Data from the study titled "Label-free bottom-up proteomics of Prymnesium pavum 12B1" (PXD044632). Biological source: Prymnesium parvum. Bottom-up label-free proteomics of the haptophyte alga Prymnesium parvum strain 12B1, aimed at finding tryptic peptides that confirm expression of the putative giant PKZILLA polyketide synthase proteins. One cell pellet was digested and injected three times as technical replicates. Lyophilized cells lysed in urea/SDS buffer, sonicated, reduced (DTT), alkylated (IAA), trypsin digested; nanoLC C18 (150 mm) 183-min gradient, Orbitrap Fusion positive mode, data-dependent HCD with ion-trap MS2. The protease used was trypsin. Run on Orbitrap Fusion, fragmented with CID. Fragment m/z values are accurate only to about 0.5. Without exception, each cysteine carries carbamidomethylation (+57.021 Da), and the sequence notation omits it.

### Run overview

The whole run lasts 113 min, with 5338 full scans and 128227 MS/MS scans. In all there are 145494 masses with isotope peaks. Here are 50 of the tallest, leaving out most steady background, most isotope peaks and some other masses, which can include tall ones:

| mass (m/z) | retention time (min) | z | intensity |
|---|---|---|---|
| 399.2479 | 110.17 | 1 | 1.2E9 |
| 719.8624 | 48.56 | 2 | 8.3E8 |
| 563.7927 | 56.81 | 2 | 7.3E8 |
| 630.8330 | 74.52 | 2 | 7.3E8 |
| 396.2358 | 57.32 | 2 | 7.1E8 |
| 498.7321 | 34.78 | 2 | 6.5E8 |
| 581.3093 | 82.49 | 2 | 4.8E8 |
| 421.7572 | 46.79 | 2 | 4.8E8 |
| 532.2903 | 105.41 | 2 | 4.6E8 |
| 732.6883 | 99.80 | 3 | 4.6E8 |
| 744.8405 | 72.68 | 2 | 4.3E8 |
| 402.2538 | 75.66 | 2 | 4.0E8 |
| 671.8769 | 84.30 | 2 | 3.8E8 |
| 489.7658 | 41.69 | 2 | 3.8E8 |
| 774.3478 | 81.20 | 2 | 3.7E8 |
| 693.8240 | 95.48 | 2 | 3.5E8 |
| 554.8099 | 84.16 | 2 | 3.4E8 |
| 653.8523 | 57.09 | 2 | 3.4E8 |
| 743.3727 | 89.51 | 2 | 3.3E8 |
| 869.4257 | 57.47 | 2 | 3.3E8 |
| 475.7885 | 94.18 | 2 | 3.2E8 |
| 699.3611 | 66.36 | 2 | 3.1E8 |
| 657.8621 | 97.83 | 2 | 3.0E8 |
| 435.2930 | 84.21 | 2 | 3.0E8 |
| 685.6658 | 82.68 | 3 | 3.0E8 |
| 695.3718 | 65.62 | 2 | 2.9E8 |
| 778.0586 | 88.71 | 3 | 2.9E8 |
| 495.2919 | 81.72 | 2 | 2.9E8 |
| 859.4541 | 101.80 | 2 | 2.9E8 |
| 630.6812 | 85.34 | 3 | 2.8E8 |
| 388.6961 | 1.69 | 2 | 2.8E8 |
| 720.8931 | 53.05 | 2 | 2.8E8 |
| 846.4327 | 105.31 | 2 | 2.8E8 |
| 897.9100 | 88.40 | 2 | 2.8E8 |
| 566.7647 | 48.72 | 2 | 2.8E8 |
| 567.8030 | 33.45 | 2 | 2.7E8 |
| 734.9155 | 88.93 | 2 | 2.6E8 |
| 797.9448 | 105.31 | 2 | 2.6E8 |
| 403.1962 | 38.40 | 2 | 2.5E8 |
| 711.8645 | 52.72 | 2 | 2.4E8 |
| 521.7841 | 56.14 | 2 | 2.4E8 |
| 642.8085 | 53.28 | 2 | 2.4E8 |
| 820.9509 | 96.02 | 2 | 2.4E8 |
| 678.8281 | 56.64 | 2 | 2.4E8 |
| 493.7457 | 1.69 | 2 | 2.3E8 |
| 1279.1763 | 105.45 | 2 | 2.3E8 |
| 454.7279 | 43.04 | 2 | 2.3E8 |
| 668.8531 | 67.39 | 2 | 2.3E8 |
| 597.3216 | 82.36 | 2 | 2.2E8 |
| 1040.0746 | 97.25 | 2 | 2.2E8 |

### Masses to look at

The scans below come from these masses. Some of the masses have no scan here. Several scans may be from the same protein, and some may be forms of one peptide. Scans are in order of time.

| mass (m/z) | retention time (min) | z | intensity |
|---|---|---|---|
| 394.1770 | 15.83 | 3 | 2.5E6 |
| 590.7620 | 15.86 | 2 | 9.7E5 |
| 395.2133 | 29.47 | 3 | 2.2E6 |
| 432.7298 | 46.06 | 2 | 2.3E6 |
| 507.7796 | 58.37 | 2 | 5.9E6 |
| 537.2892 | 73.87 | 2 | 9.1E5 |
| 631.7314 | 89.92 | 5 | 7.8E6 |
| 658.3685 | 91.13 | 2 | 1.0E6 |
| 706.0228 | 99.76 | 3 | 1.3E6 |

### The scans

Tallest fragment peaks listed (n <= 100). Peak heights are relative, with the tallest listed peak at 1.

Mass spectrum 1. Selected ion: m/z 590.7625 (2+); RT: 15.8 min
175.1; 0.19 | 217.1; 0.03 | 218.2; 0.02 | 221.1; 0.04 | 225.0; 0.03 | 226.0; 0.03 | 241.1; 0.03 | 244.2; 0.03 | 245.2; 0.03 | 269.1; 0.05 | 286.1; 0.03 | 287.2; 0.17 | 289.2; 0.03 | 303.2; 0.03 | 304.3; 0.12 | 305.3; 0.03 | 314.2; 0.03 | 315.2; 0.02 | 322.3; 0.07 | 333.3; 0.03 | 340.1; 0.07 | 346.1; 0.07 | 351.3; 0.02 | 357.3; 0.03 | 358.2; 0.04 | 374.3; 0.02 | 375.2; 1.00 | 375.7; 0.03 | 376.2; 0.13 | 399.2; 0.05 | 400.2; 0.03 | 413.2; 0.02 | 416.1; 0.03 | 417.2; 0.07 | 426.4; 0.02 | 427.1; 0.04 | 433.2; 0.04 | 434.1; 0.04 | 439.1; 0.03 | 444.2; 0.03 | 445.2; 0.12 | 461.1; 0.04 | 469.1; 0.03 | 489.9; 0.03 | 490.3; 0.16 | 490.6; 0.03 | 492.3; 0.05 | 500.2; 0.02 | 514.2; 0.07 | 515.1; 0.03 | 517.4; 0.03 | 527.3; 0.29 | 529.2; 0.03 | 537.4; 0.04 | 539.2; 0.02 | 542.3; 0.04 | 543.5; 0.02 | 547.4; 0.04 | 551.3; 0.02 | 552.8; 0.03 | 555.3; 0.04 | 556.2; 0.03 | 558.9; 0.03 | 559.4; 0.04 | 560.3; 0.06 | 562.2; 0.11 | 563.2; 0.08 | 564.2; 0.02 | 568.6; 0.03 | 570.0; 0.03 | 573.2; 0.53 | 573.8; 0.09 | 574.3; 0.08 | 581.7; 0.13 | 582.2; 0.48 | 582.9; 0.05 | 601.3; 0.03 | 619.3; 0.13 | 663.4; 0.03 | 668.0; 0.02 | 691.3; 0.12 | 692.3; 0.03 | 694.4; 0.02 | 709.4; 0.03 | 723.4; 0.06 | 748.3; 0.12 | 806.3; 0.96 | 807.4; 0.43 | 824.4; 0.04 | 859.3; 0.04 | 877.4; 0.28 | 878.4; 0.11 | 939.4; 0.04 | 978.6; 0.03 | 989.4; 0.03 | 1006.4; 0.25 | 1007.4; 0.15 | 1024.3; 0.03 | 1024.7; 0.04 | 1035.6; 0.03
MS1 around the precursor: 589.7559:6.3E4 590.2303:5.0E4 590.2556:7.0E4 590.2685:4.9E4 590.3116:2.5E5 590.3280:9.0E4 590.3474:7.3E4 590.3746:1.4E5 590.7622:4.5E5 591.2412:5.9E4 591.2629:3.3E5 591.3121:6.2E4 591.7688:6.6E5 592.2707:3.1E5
Fragment matches:
  175.1 y1
  375.2 y3
  490.3 y4
  619.3 y5
  748.3 y6
  433.2 b3
  562.2 b4
  691.3 b5
  806.3 b6
  1006.4 b8
  358.2 y3-NH3
  601.3 y5-H2O
  416.1 b3-NH3
  989.4 b8-NH3
  287.2 b2-NH3 or y2-NH3
  304.3 y2 or b2
  877.4 y7 or b7
  581.7 p-H2O²⁺
  692.3 b5 13C
  807.4 b6 13C
  1007.4 b8 13C
Best match: FREEEDAER, probability 99%
From: Uncharacterized protein (AB1Y20_016725, A0AB34I945)

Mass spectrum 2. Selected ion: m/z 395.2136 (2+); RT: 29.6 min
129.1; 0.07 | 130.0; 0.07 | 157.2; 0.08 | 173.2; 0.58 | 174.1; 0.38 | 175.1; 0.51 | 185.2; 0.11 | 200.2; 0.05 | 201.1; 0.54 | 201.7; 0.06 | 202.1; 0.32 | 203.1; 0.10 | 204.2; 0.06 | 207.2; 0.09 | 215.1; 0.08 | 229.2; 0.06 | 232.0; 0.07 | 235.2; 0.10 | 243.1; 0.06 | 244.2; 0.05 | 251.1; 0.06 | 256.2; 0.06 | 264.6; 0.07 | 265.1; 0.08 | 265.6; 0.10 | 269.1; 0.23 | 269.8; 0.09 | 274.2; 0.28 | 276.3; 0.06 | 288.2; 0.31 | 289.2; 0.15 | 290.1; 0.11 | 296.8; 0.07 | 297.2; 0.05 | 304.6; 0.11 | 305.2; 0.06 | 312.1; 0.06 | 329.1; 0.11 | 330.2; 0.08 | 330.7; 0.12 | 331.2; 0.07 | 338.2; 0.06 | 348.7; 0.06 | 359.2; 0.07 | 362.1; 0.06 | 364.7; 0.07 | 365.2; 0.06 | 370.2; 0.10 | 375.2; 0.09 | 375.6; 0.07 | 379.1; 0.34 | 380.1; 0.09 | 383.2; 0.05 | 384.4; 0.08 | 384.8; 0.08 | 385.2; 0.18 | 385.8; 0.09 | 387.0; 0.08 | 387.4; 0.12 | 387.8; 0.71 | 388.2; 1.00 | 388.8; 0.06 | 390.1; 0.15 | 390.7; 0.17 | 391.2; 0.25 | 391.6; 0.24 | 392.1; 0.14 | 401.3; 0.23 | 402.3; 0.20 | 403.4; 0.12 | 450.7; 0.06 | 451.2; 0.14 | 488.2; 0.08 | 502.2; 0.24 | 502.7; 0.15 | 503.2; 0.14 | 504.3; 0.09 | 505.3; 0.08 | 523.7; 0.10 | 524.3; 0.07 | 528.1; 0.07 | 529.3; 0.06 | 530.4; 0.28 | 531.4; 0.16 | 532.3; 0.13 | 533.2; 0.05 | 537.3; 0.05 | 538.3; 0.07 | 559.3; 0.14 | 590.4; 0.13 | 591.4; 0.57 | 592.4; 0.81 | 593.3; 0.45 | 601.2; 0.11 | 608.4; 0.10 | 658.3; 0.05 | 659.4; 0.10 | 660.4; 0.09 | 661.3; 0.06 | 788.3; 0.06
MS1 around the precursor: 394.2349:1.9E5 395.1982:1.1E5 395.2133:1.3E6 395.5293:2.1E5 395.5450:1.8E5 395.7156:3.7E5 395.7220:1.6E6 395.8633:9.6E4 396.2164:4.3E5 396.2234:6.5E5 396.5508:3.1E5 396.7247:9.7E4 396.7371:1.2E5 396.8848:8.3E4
Fragment matches: none made
Best match: none found

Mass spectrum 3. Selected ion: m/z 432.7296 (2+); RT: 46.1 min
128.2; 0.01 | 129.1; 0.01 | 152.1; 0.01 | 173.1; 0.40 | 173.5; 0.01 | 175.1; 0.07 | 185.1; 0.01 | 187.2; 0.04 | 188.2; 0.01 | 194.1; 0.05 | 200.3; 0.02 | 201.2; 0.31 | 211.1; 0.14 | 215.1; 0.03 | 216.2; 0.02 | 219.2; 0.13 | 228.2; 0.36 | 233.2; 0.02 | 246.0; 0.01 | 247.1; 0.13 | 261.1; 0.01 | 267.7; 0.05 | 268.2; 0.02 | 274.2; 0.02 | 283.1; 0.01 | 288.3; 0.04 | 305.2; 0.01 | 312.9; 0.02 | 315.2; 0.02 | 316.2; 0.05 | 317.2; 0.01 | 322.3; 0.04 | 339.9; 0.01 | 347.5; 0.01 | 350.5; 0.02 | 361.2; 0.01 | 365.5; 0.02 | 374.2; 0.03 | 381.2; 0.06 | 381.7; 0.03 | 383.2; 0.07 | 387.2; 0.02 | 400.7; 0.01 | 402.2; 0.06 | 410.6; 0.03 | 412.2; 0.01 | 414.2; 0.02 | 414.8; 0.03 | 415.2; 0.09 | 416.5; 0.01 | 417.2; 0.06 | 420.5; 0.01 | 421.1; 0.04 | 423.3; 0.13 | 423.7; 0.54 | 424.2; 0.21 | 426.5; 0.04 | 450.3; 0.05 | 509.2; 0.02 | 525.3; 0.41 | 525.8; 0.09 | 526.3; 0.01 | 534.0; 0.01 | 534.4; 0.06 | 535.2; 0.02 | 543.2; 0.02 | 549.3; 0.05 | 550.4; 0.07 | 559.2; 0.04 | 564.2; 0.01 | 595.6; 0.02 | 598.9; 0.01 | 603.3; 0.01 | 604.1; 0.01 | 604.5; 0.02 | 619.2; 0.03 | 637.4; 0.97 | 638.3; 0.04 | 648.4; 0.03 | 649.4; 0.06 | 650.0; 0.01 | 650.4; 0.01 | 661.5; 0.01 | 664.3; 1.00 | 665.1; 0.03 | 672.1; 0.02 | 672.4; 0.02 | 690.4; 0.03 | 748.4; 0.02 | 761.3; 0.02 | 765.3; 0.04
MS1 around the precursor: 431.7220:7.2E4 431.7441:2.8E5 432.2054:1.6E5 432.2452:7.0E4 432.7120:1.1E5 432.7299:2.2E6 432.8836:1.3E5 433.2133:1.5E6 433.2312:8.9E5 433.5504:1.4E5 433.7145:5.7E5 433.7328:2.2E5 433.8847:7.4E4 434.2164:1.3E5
Fragment matches:
  175.1 y1
  322.3 y2
  450.3 y3
  549.3 y4
  664.3 y5
  201.2 b2
  316.2 b3
  415.2 b4
  543.2 b5
  690.4 b6
  525.3 b5-H2O
  173.1 a2
  387.2 a4
  423.7 p-H2O²⁺
Best match: TVDVQFR, probability 70% or VQSDFLR, probability 10%
From: Plastid lipid-associated protein/fibrillin conserved domain-containing protein (AB1Y20_010466, A0AB34IRK6), if the peptide is right

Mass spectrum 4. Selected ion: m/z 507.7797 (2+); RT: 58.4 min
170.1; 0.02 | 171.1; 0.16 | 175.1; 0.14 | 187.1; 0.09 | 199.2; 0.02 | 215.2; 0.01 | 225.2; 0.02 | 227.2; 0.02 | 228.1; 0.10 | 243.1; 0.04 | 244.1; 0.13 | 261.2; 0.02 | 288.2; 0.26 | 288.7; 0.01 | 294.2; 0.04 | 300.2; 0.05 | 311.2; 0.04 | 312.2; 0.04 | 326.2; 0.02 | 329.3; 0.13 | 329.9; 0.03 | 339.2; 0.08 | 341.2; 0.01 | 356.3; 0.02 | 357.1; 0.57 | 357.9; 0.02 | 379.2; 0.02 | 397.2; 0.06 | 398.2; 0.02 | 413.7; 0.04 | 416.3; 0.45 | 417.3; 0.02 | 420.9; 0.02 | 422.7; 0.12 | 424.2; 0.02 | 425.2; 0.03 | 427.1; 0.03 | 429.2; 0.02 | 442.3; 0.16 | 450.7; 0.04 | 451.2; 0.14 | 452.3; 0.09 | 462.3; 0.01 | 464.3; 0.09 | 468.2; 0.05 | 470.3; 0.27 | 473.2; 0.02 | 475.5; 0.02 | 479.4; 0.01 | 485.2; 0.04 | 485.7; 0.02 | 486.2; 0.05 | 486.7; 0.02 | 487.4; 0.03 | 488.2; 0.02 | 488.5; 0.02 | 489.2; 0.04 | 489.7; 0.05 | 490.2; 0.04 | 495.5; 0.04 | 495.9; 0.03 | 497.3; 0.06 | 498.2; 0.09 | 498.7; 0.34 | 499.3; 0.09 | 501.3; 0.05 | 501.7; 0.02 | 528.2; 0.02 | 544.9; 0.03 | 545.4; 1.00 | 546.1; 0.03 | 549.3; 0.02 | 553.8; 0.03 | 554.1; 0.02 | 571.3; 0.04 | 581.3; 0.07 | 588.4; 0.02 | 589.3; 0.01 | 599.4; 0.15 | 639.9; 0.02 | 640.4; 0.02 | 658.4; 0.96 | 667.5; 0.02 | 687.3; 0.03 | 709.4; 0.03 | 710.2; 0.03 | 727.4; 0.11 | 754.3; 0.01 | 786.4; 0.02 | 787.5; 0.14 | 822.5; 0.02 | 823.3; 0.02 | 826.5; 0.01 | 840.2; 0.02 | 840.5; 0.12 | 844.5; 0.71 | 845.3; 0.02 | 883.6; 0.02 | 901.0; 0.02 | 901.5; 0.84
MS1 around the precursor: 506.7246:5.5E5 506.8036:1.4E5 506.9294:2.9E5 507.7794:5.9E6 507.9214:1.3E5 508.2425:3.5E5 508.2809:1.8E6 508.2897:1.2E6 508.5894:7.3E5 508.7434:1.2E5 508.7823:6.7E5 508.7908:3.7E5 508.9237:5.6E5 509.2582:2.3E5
Fragment matches:
  175.1 y1
  288.2 y2
  416.3 y3
  545.4 y4
  658.4 y5
  787.5 y6
  844.5 y7
  422.7 y7²⁺
  901.5 y8
  451.2 y8²⁺
  171.1 b2
  228.1 b3
  357.1 b4
  470.3 b5
  599.4 b6
  727.4 b7
  840.5 b8
  883.6 y8-H2O
  339.2 b4-H2O
  581.3 b6-H2O
  709.4 b7-H2O
  822.5 b8-H2O
  571.3 a6
  442.3 a5 or y8-H2O²⁺
  498.7 p-H2O²⁺
  417.3 y3 13C
  845.3 y7 13C
Best match: IGGELEQLR, probability 99%
From: Uncharacterized protein (AB1Y20_016725, A0AB34I945)

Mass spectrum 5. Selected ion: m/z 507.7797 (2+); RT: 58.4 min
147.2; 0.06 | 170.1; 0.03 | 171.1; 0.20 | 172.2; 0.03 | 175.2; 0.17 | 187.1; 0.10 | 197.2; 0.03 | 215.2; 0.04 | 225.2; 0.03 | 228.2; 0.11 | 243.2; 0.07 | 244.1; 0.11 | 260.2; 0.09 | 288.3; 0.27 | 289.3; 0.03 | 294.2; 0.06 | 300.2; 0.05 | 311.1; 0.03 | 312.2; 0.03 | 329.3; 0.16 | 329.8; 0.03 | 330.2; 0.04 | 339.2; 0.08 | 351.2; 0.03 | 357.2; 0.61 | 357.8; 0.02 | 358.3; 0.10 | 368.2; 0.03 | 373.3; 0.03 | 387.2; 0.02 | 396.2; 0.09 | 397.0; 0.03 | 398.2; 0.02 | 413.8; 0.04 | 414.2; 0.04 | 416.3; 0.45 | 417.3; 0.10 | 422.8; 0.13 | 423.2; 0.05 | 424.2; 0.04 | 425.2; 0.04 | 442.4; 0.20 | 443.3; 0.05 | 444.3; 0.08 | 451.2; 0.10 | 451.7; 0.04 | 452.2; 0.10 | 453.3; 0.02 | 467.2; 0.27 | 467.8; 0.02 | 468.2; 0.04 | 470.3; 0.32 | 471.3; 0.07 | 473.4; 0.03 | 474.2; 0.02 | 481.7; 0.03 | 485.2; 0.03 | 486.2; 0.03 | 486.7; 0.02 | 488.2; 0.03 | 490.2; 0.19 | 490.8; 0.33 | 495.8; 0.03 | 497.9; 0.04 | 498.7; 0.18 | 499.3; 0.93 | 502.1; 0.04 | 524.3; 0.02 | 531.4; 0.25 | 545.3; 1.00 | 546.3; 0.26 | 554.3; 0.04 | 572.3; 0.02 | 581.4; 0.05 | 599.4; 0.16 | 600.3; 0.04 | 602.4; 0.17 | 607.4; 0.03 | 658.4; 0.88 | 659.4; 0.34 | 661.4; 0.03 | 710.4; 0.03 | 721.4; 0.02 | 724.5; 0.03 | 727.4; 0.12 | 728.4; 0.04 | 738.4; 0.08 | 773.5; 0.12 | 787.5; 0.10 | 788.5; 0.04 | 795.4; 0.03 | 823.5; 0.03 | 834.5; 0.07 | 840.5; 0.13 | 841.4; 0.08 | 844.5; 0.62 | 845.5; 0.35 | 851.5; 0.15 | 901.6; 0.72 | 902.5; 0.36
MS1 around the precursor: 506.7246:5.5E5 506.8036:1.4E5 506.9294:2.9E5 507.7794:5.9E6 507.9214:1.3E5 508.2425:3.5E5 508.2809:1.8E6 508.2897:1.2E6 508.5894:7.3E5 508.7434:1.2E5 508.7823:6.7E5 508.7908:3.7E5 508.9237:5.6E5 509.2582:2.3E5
The same precursor as scan 4 and at about the same time. Recurring here: scan 4's y3, y4, y5, y6, y7, y7²⁺, y8 and y8²⁺.
Fragment matches:
  175.2 y1
  288.3 y2
  416.3 y3
  545.3 y4
  658.4 y5
  787.5 y6
  844.5 y7
  422.8 y7²⁺
  901.6 y8
  451.2 y8²⁺
  171.1 b2
  228.2 b3
  357.2 b4
  470.3 b5
  599.4 b6
  727.4 b7
  840.5 b8
  339.2 b4-H2O
  581.4 b6-H2O
  710.4 b7-NH3
  823.5 b8-NH3
  498.7 p-H2O²⁺
  417.3 y3 13C
  471.3 b5 13C
  546.3 y4 13C
  600.3 b6 13C
  659.4 y5 13C
  728.4 b7 13C
  788.5 y6 13C
  841.4 b8 13C
  845.5 y7 13C
  902.5 y8 13C
Best match: IGGELEQLR, probability 99%
From: Uncharacterized protein (AB1Y20_016725, A0AB34I945)

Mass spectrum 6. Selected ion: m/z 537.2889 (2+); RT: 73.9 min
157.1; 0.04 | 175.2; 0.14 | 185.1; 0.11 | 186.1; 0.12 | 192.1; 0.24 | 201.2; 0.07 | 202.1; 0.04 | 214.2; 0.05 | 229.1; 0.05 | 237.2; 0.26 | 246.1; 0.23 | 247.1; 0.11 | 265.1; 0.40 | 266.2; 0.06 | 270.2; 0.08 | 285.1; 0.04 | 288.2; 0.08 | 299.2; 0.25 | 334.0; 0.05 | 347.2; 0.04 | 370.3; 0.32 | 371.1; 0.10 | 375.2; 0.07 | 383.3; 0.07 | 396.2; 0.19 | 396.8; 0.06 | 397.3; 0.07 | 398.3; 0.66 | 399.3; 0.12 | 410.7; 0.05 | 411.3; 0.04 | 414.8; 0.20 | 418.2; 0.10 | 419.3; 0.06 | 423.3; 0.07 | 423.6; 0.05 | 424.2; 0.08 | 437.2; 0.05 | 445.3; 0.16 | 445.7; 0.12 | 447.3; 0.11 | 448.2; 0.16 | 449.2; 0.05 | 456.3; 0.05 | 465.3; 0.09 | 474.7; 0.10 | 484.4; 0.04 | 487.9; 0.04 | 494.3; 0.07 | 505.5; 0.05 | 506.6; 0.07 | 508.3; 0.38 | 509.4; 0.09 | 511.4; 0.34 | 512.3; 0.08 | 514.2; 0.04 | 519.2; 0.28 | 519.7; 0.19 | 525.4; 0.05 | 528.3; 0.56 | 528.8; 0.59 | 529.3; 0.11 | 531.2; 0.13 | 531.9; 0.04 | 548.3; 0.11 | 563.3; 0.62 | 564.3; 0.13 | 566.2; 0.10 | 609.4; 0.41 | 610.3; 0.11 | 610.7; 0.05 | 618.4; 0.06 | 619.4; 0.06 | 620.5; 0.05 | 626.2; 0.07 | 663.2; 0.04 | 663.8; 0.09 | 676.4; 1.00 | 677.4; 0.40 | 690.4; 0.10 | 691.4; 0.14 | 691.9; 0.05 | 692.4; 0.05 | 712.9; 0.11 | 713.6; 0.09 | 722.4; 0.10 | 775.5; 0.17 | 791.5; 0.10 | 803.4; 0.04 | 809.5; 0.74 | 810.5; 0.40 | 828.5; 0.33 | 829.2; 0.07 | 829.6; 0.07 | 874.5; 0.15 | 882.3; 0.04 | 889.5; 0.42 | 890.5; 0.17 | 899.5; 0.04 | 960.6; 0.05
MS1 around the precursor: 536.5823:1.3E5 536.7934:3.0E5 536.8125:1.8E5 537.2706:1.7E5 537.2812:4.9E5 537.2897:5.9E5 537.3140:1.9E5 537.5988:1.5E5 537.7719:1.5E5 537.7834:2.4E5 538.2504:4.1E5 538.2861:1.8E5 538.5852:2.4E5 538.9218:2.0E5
Fragment matches:
  175.2 y1
  288.2 y2
  448.2 y3
  563.3 y4
  676.4 y5
  775.5 y6
  889.5 y7
  445.3 y7²⁺
  960.6 y8
  185.1 b2
  299.2 b3
  398.3 b4
  511.4 b5
  899.5 b8
  270.2 y2-H2O
  494.3 b5-NH3
  609.4 b6-NH3
  528.3 p-H2O²⁺
  399.3 b4 13C
  449.2 y3 13C
  512.3 b5 13C
  564.3 y4 13C
  610.3 b6-NH3 13C
  677.4 y5 13C
  890.5 y7 13C
Best match: IANVIDCLR, probability 99%
From: Thymidylate synthase (AB1Y20_015531, A0AB34K397)

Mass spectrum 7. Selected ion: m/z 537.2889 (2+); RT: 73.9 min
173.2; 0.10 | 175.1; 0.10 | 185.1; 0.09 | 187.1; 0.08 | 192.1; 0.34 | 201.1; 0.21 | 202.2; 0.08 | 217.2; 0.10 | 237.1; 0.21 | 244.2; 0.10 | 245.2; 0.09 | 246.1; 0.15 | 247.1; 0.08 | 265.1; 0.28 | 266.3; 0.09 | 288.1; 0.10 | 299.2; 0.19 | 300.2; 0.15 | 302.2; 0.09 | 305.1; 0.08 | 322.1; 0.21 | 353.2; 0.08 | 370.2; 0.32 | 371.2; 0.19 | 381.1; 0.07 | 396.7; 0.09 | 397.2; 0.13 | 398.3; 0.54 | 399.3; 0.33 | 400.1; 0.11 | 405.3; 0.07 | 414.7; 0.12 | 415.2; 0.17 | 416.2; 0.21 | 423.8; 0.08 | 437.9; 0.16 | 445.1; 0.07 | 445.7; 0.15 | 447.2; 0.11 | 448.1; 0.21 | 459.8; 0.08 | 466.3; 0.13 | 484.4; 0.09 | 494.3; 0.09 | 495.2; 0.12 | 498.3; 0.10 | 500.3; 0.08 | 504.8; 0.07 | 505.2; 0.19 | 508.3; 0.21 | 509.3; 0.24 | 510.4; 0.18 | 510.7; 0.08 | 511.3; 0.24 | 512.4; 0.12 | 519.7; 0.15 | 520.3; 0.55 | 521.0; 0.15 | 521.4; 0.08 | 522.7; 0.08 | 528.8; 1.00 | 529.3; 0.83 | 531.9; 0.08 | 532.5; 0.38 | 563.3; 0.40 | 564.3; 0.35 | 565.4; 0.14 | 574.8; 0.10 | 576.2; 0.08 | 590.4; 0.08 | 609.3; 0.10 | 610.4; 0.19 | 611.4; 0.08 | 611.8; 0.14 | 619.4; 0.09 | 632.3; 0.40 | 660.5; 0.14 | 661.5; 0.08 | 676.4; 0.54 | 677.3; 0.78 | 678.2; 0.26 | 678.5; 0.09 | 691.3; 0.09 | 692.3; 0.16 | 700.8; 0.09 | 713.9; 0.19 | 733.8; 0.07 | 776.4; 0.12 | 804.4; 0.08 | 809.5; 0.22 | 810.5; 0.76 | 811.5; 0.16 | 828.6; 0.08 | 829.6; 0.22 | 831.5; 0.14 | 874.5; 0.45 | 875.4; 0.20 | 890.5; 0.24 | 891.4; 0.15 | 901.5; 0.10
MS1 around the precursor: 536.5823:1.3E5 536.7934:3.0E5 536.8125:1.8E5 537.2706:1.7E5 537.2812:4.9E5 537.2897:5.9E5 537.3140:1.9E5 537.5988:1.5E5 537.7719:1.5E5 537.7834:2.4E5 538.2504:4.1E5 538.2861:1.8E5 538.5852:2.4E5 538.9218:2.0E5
Same precursor as scan 6 and at about the same time. Recurring here: scan 6's b2, b3, b4, b5, y1, y4 and y5.
Fragment matches:
  175.1 y1
  563.3 y4
  676.4 y5
  185.1 b2
  299.2 b3
  398.3 b4
  511.3 b5
  381.1 b4-NH3
  609.3 b6-NH3
Best match: IANVIDCLR, probability 90%
From: Thymidylate synthase (AB1Y20_015531, A0AB34K397)

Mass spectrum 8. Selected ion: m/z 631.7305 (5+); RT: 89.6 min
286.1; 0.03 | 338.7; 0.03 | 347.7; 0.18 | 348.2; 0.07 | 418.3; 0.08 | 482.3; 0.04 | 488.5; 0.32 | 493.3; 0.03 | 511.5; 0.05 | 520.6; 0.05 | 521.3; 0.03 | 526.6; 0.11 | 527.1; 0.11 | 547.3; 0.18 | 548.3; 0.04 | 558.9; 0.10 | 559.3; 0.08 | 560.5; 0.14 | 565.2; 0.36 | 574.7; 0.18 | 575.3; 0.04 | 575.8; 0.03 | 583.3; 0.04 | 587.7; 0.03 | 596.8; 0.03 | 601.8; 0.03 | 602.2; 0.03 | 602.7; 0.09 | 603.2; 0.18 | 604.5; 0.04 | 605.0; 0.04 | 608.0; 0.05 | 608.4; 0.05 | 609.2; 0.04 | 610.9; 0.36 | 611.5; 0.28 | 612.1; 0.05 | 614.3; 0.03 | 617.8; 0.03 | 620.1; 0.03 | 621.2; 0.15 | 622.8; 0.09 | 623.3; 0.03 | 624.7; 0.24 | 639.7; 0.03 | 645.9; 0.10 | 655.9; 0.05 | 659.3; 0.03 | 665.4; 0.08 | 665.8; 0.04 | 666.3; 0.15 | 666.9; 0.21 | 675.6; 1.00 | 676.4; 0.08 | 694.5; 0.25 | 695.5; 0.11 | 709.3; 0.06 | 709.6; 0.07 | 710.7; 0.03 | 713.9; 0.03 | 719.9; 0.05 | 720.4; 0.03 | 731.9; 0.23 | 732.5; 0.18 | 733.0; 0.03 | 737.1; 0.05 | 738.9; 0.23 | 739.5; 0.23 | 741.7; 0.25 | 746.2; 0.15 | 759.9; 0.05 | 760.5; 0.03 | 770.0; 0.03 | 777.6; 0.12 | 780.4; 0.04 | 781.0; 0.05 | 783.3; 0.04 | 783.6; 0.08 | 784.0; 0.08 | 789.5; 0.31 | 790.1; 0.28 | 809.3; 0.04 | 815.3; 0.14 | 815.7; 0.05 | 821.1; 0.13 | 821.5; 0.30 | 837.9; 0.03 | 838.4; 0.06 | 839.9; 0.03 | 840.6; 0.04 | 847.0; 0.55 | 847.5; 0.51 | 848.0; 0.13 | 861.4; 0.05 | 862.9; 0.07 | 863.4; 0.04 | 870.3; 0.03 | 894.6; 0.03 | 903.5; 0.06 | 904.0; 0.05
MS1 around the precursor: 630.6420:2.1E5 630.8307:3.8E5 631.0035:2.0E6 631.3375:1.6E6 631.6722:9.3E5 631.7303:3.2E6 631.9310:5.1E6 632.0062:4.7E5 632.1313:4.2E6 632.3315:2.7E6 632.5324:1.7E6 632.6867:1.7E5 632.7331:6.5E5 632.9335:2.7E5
Fragment matches: none made
Best match: no confident match

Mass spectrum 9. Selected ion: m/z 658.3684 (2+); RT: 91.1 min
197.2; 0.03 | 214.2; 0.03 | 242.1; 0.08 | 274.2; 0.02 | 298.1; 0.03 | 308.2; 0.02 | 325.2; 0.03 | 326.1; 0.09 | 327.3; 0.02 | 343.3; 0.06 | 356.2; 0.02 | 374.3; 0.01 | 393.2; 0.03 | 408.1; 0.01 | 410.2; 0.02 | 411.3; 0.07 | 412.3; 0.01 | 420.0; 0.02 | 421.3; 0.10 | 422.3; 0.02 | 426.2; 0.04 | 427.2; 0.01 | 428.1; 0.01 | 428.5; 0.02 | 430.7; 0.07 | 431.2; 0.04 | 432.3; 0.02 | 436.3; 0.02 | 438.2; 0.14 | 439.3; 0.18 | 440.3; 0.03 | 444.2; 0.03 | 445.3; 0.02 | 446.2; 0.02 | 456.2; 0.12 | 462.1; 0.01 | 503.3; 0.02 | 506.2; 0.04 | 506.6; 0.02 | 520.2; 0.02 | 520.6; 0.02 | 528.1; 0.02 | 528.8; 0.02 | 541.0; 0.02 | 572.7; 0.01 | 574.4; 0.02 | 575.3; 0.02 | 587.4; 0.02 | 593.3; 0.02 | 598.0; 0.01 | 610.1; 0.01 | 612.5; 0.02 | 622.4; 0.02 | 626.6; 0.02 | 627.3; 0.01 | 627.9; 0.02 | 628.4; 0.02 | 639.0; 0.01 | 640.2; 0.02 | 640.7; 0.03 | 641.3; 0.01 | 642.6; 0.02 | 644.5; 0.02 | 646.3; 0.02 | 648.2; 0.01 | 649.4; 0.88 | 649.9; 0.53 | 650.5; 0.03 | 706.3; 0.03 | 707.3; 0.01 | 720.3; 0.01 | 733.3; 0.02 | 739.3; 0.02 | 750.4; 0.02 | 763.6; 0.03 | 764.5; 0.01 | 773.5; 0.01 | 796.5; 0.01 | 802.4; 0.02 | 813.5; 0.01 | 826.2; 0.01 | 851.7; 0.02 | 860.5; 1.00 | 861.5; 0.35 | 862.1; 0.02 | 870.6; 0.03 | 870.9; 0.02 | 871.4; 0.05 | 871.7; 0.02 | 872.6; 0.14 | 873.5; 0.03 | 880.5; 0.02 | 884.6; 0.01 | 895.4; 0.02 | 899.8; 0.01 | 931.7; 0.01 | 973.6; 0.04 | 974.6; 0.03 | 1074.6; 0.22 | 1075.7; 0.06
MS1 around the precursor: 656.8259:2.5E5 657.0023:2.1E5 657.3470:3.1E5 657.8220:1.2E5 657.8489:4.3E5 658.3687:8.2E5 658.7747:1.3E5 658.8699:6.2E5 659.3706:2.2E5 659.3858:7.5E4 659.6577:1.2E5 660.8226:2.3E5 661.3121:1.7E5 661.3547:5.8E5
Fragment matches:
  520.2 y4
  706.3 y6
  763.6 y7
  860.5 y8
  430.7 y8²⁺
  973.6 y9
  1074.6 y10
  242.1 b2
  343.3 b3
  456.2 b4
  325.2 b3-H2O
  326.1 b3-NH3
  438.2 b4-H2O
  439.3 b4-NH3
  214.2 a2
  649.9 p-H2O²⁺
  440.3 b4-NH3 13C
  707.3 y6 13C
  764.5 y7 13C
  861.5 y8 13C
  974.6 y9 13C
  1075.7 y10 13C
Best match: QITLPGGEFVVR, probability 98%
From: Thymidylate synthase (AB1Y20_015531, A0AB34K397)

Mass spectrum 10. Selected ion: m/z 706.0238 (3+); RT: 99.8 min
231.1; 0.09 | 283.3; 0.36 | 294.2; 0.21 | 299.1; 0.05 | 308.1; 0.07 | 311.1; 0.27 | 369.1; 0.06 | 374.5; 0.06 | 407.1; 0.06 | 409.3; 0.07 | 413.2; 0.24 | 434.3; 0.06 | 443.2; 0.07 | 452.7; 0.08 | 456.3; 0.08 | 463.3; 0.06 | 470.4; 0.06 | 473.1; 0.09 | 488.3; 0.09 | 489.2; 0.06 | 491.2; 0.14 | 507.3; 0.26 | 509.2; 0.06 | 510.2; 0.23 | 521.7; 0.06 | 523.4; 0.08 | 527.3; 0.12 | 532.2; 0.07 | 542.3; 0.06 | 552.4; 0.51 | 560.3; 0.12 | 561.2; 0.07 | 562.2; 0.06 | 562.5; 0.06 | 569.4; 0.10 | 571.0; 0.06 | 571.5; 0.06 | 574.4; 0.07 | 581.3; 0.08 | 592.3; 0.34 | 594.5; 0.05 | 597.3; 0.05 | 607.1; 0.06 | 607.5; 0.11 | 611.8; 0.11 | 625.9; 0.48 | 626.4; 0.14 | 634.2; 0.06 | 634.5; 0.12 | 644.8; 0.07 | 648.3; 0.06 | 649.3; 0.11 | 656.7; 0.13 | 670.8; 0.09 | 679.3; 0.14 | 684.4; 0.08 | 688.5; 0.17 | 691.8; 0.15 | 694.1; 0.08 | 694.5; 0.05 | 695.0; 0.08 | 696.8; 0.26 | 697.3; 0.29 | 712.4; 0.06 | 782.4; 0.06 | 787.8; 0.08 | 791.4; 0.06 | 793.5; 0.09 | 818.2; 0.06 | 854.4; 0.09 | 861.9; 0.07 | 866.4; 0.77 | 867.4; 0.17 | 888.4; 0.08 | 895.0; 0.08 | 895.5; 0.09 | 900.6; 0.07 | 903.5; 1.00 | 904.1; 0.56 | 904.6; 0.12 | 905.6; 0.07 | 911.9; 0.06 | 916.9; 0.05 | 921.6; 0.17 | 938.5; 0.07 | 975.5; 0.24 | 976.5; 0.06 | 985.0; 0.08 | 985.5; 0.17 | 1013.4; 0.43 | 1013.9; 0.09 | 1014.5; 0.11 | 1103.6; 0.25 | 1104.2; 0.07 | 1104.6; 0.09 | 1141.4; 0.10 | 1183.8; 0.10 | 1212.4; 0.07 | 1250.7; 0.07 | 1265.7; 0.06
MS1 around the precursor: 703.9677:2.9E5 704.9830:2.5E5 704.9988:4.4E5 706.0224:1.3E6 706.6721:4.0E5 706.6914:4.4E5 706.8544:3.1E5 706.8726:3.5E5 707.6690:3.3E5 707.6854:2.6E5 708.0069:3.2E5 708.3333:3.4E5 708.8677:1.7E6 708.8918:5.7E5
Fragment matches:
  294.2 y2
  409.3 y3
  510.2 y4
  866.4 y7
  1013.4 y8
  507.3 y8²⁺
  1141.4 y9
  571.5 y9²⁺
  903.5 y16²⁺
  985.0 y17²⁺
  311.1 b2
  581.3 b5
  791.4 b7
  452.7 b8²⁺
  975.5 b9
  488.3 b9²⁺
  1103.6 b10
  552.4 b10²⁺
  1250.7 b11
  625.9 b11²⁺
  854.4 b15²⁺
  592.3 y5-NH3
  407.1 b4-H2O
  696.8 b12-H2O²⁺
  283.3 a2
  867.4 y7 13C
  976.5 b9 13C
Best match: FYGGRPILAQFCPVTDFK, probability 99%
From: Uncharacterized protein (AB1Y20_016725, A0AB34I945)

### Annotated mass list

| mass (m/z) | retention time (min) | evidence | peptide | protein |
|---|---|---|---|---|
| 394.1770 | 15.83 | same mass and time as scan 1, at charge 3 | FREEEDAER | Uncharacterized protein (A0AB34I945) |
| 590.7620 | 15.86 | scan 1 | FREEEDAER | Uncharacterized protein (A0AB34I945) |
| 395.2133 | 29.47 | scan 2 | unlabelled | - |
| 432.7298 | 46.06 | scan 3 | TVDVQFR (uncertain) | Plastid lipid-associated protein/fibrillin conserved domain-containing protein (A0AB34IRK6), if the peptide is right |
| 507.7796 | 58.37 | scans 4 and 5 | IGGELEQLR | Uncharacterized protein (A0AB34I945) |
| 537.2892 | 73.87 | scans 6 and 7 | IANVIDCLR | Thymidylate synthase (A0AB34K397) |
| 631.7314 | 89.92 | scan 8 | unlabelled | - |
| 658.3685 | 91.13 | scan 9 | QITLPGGEFVVR | Thymidylate synthase (A0AB34K397) |
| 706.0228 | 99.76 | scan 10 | FYGGRPILAQFCPVTDFK | Uncharacterized protein (A0AB34I945) |

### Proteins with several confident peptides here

- Scans 1, 4, 5 and 10: 3 peptides of Uncharacterized protein (AB1Y20_016725, A0AB34I945). These scans cover residues 91-99, 116-124 and 133-150 of its 371 residues.
- Scans 6, 7 and 9: 2 peptides of Thymidylate synthase (AB1Y20_015531, A0AB34K397). These scans cover residues 51-62 and 129-137 of its 237 residues.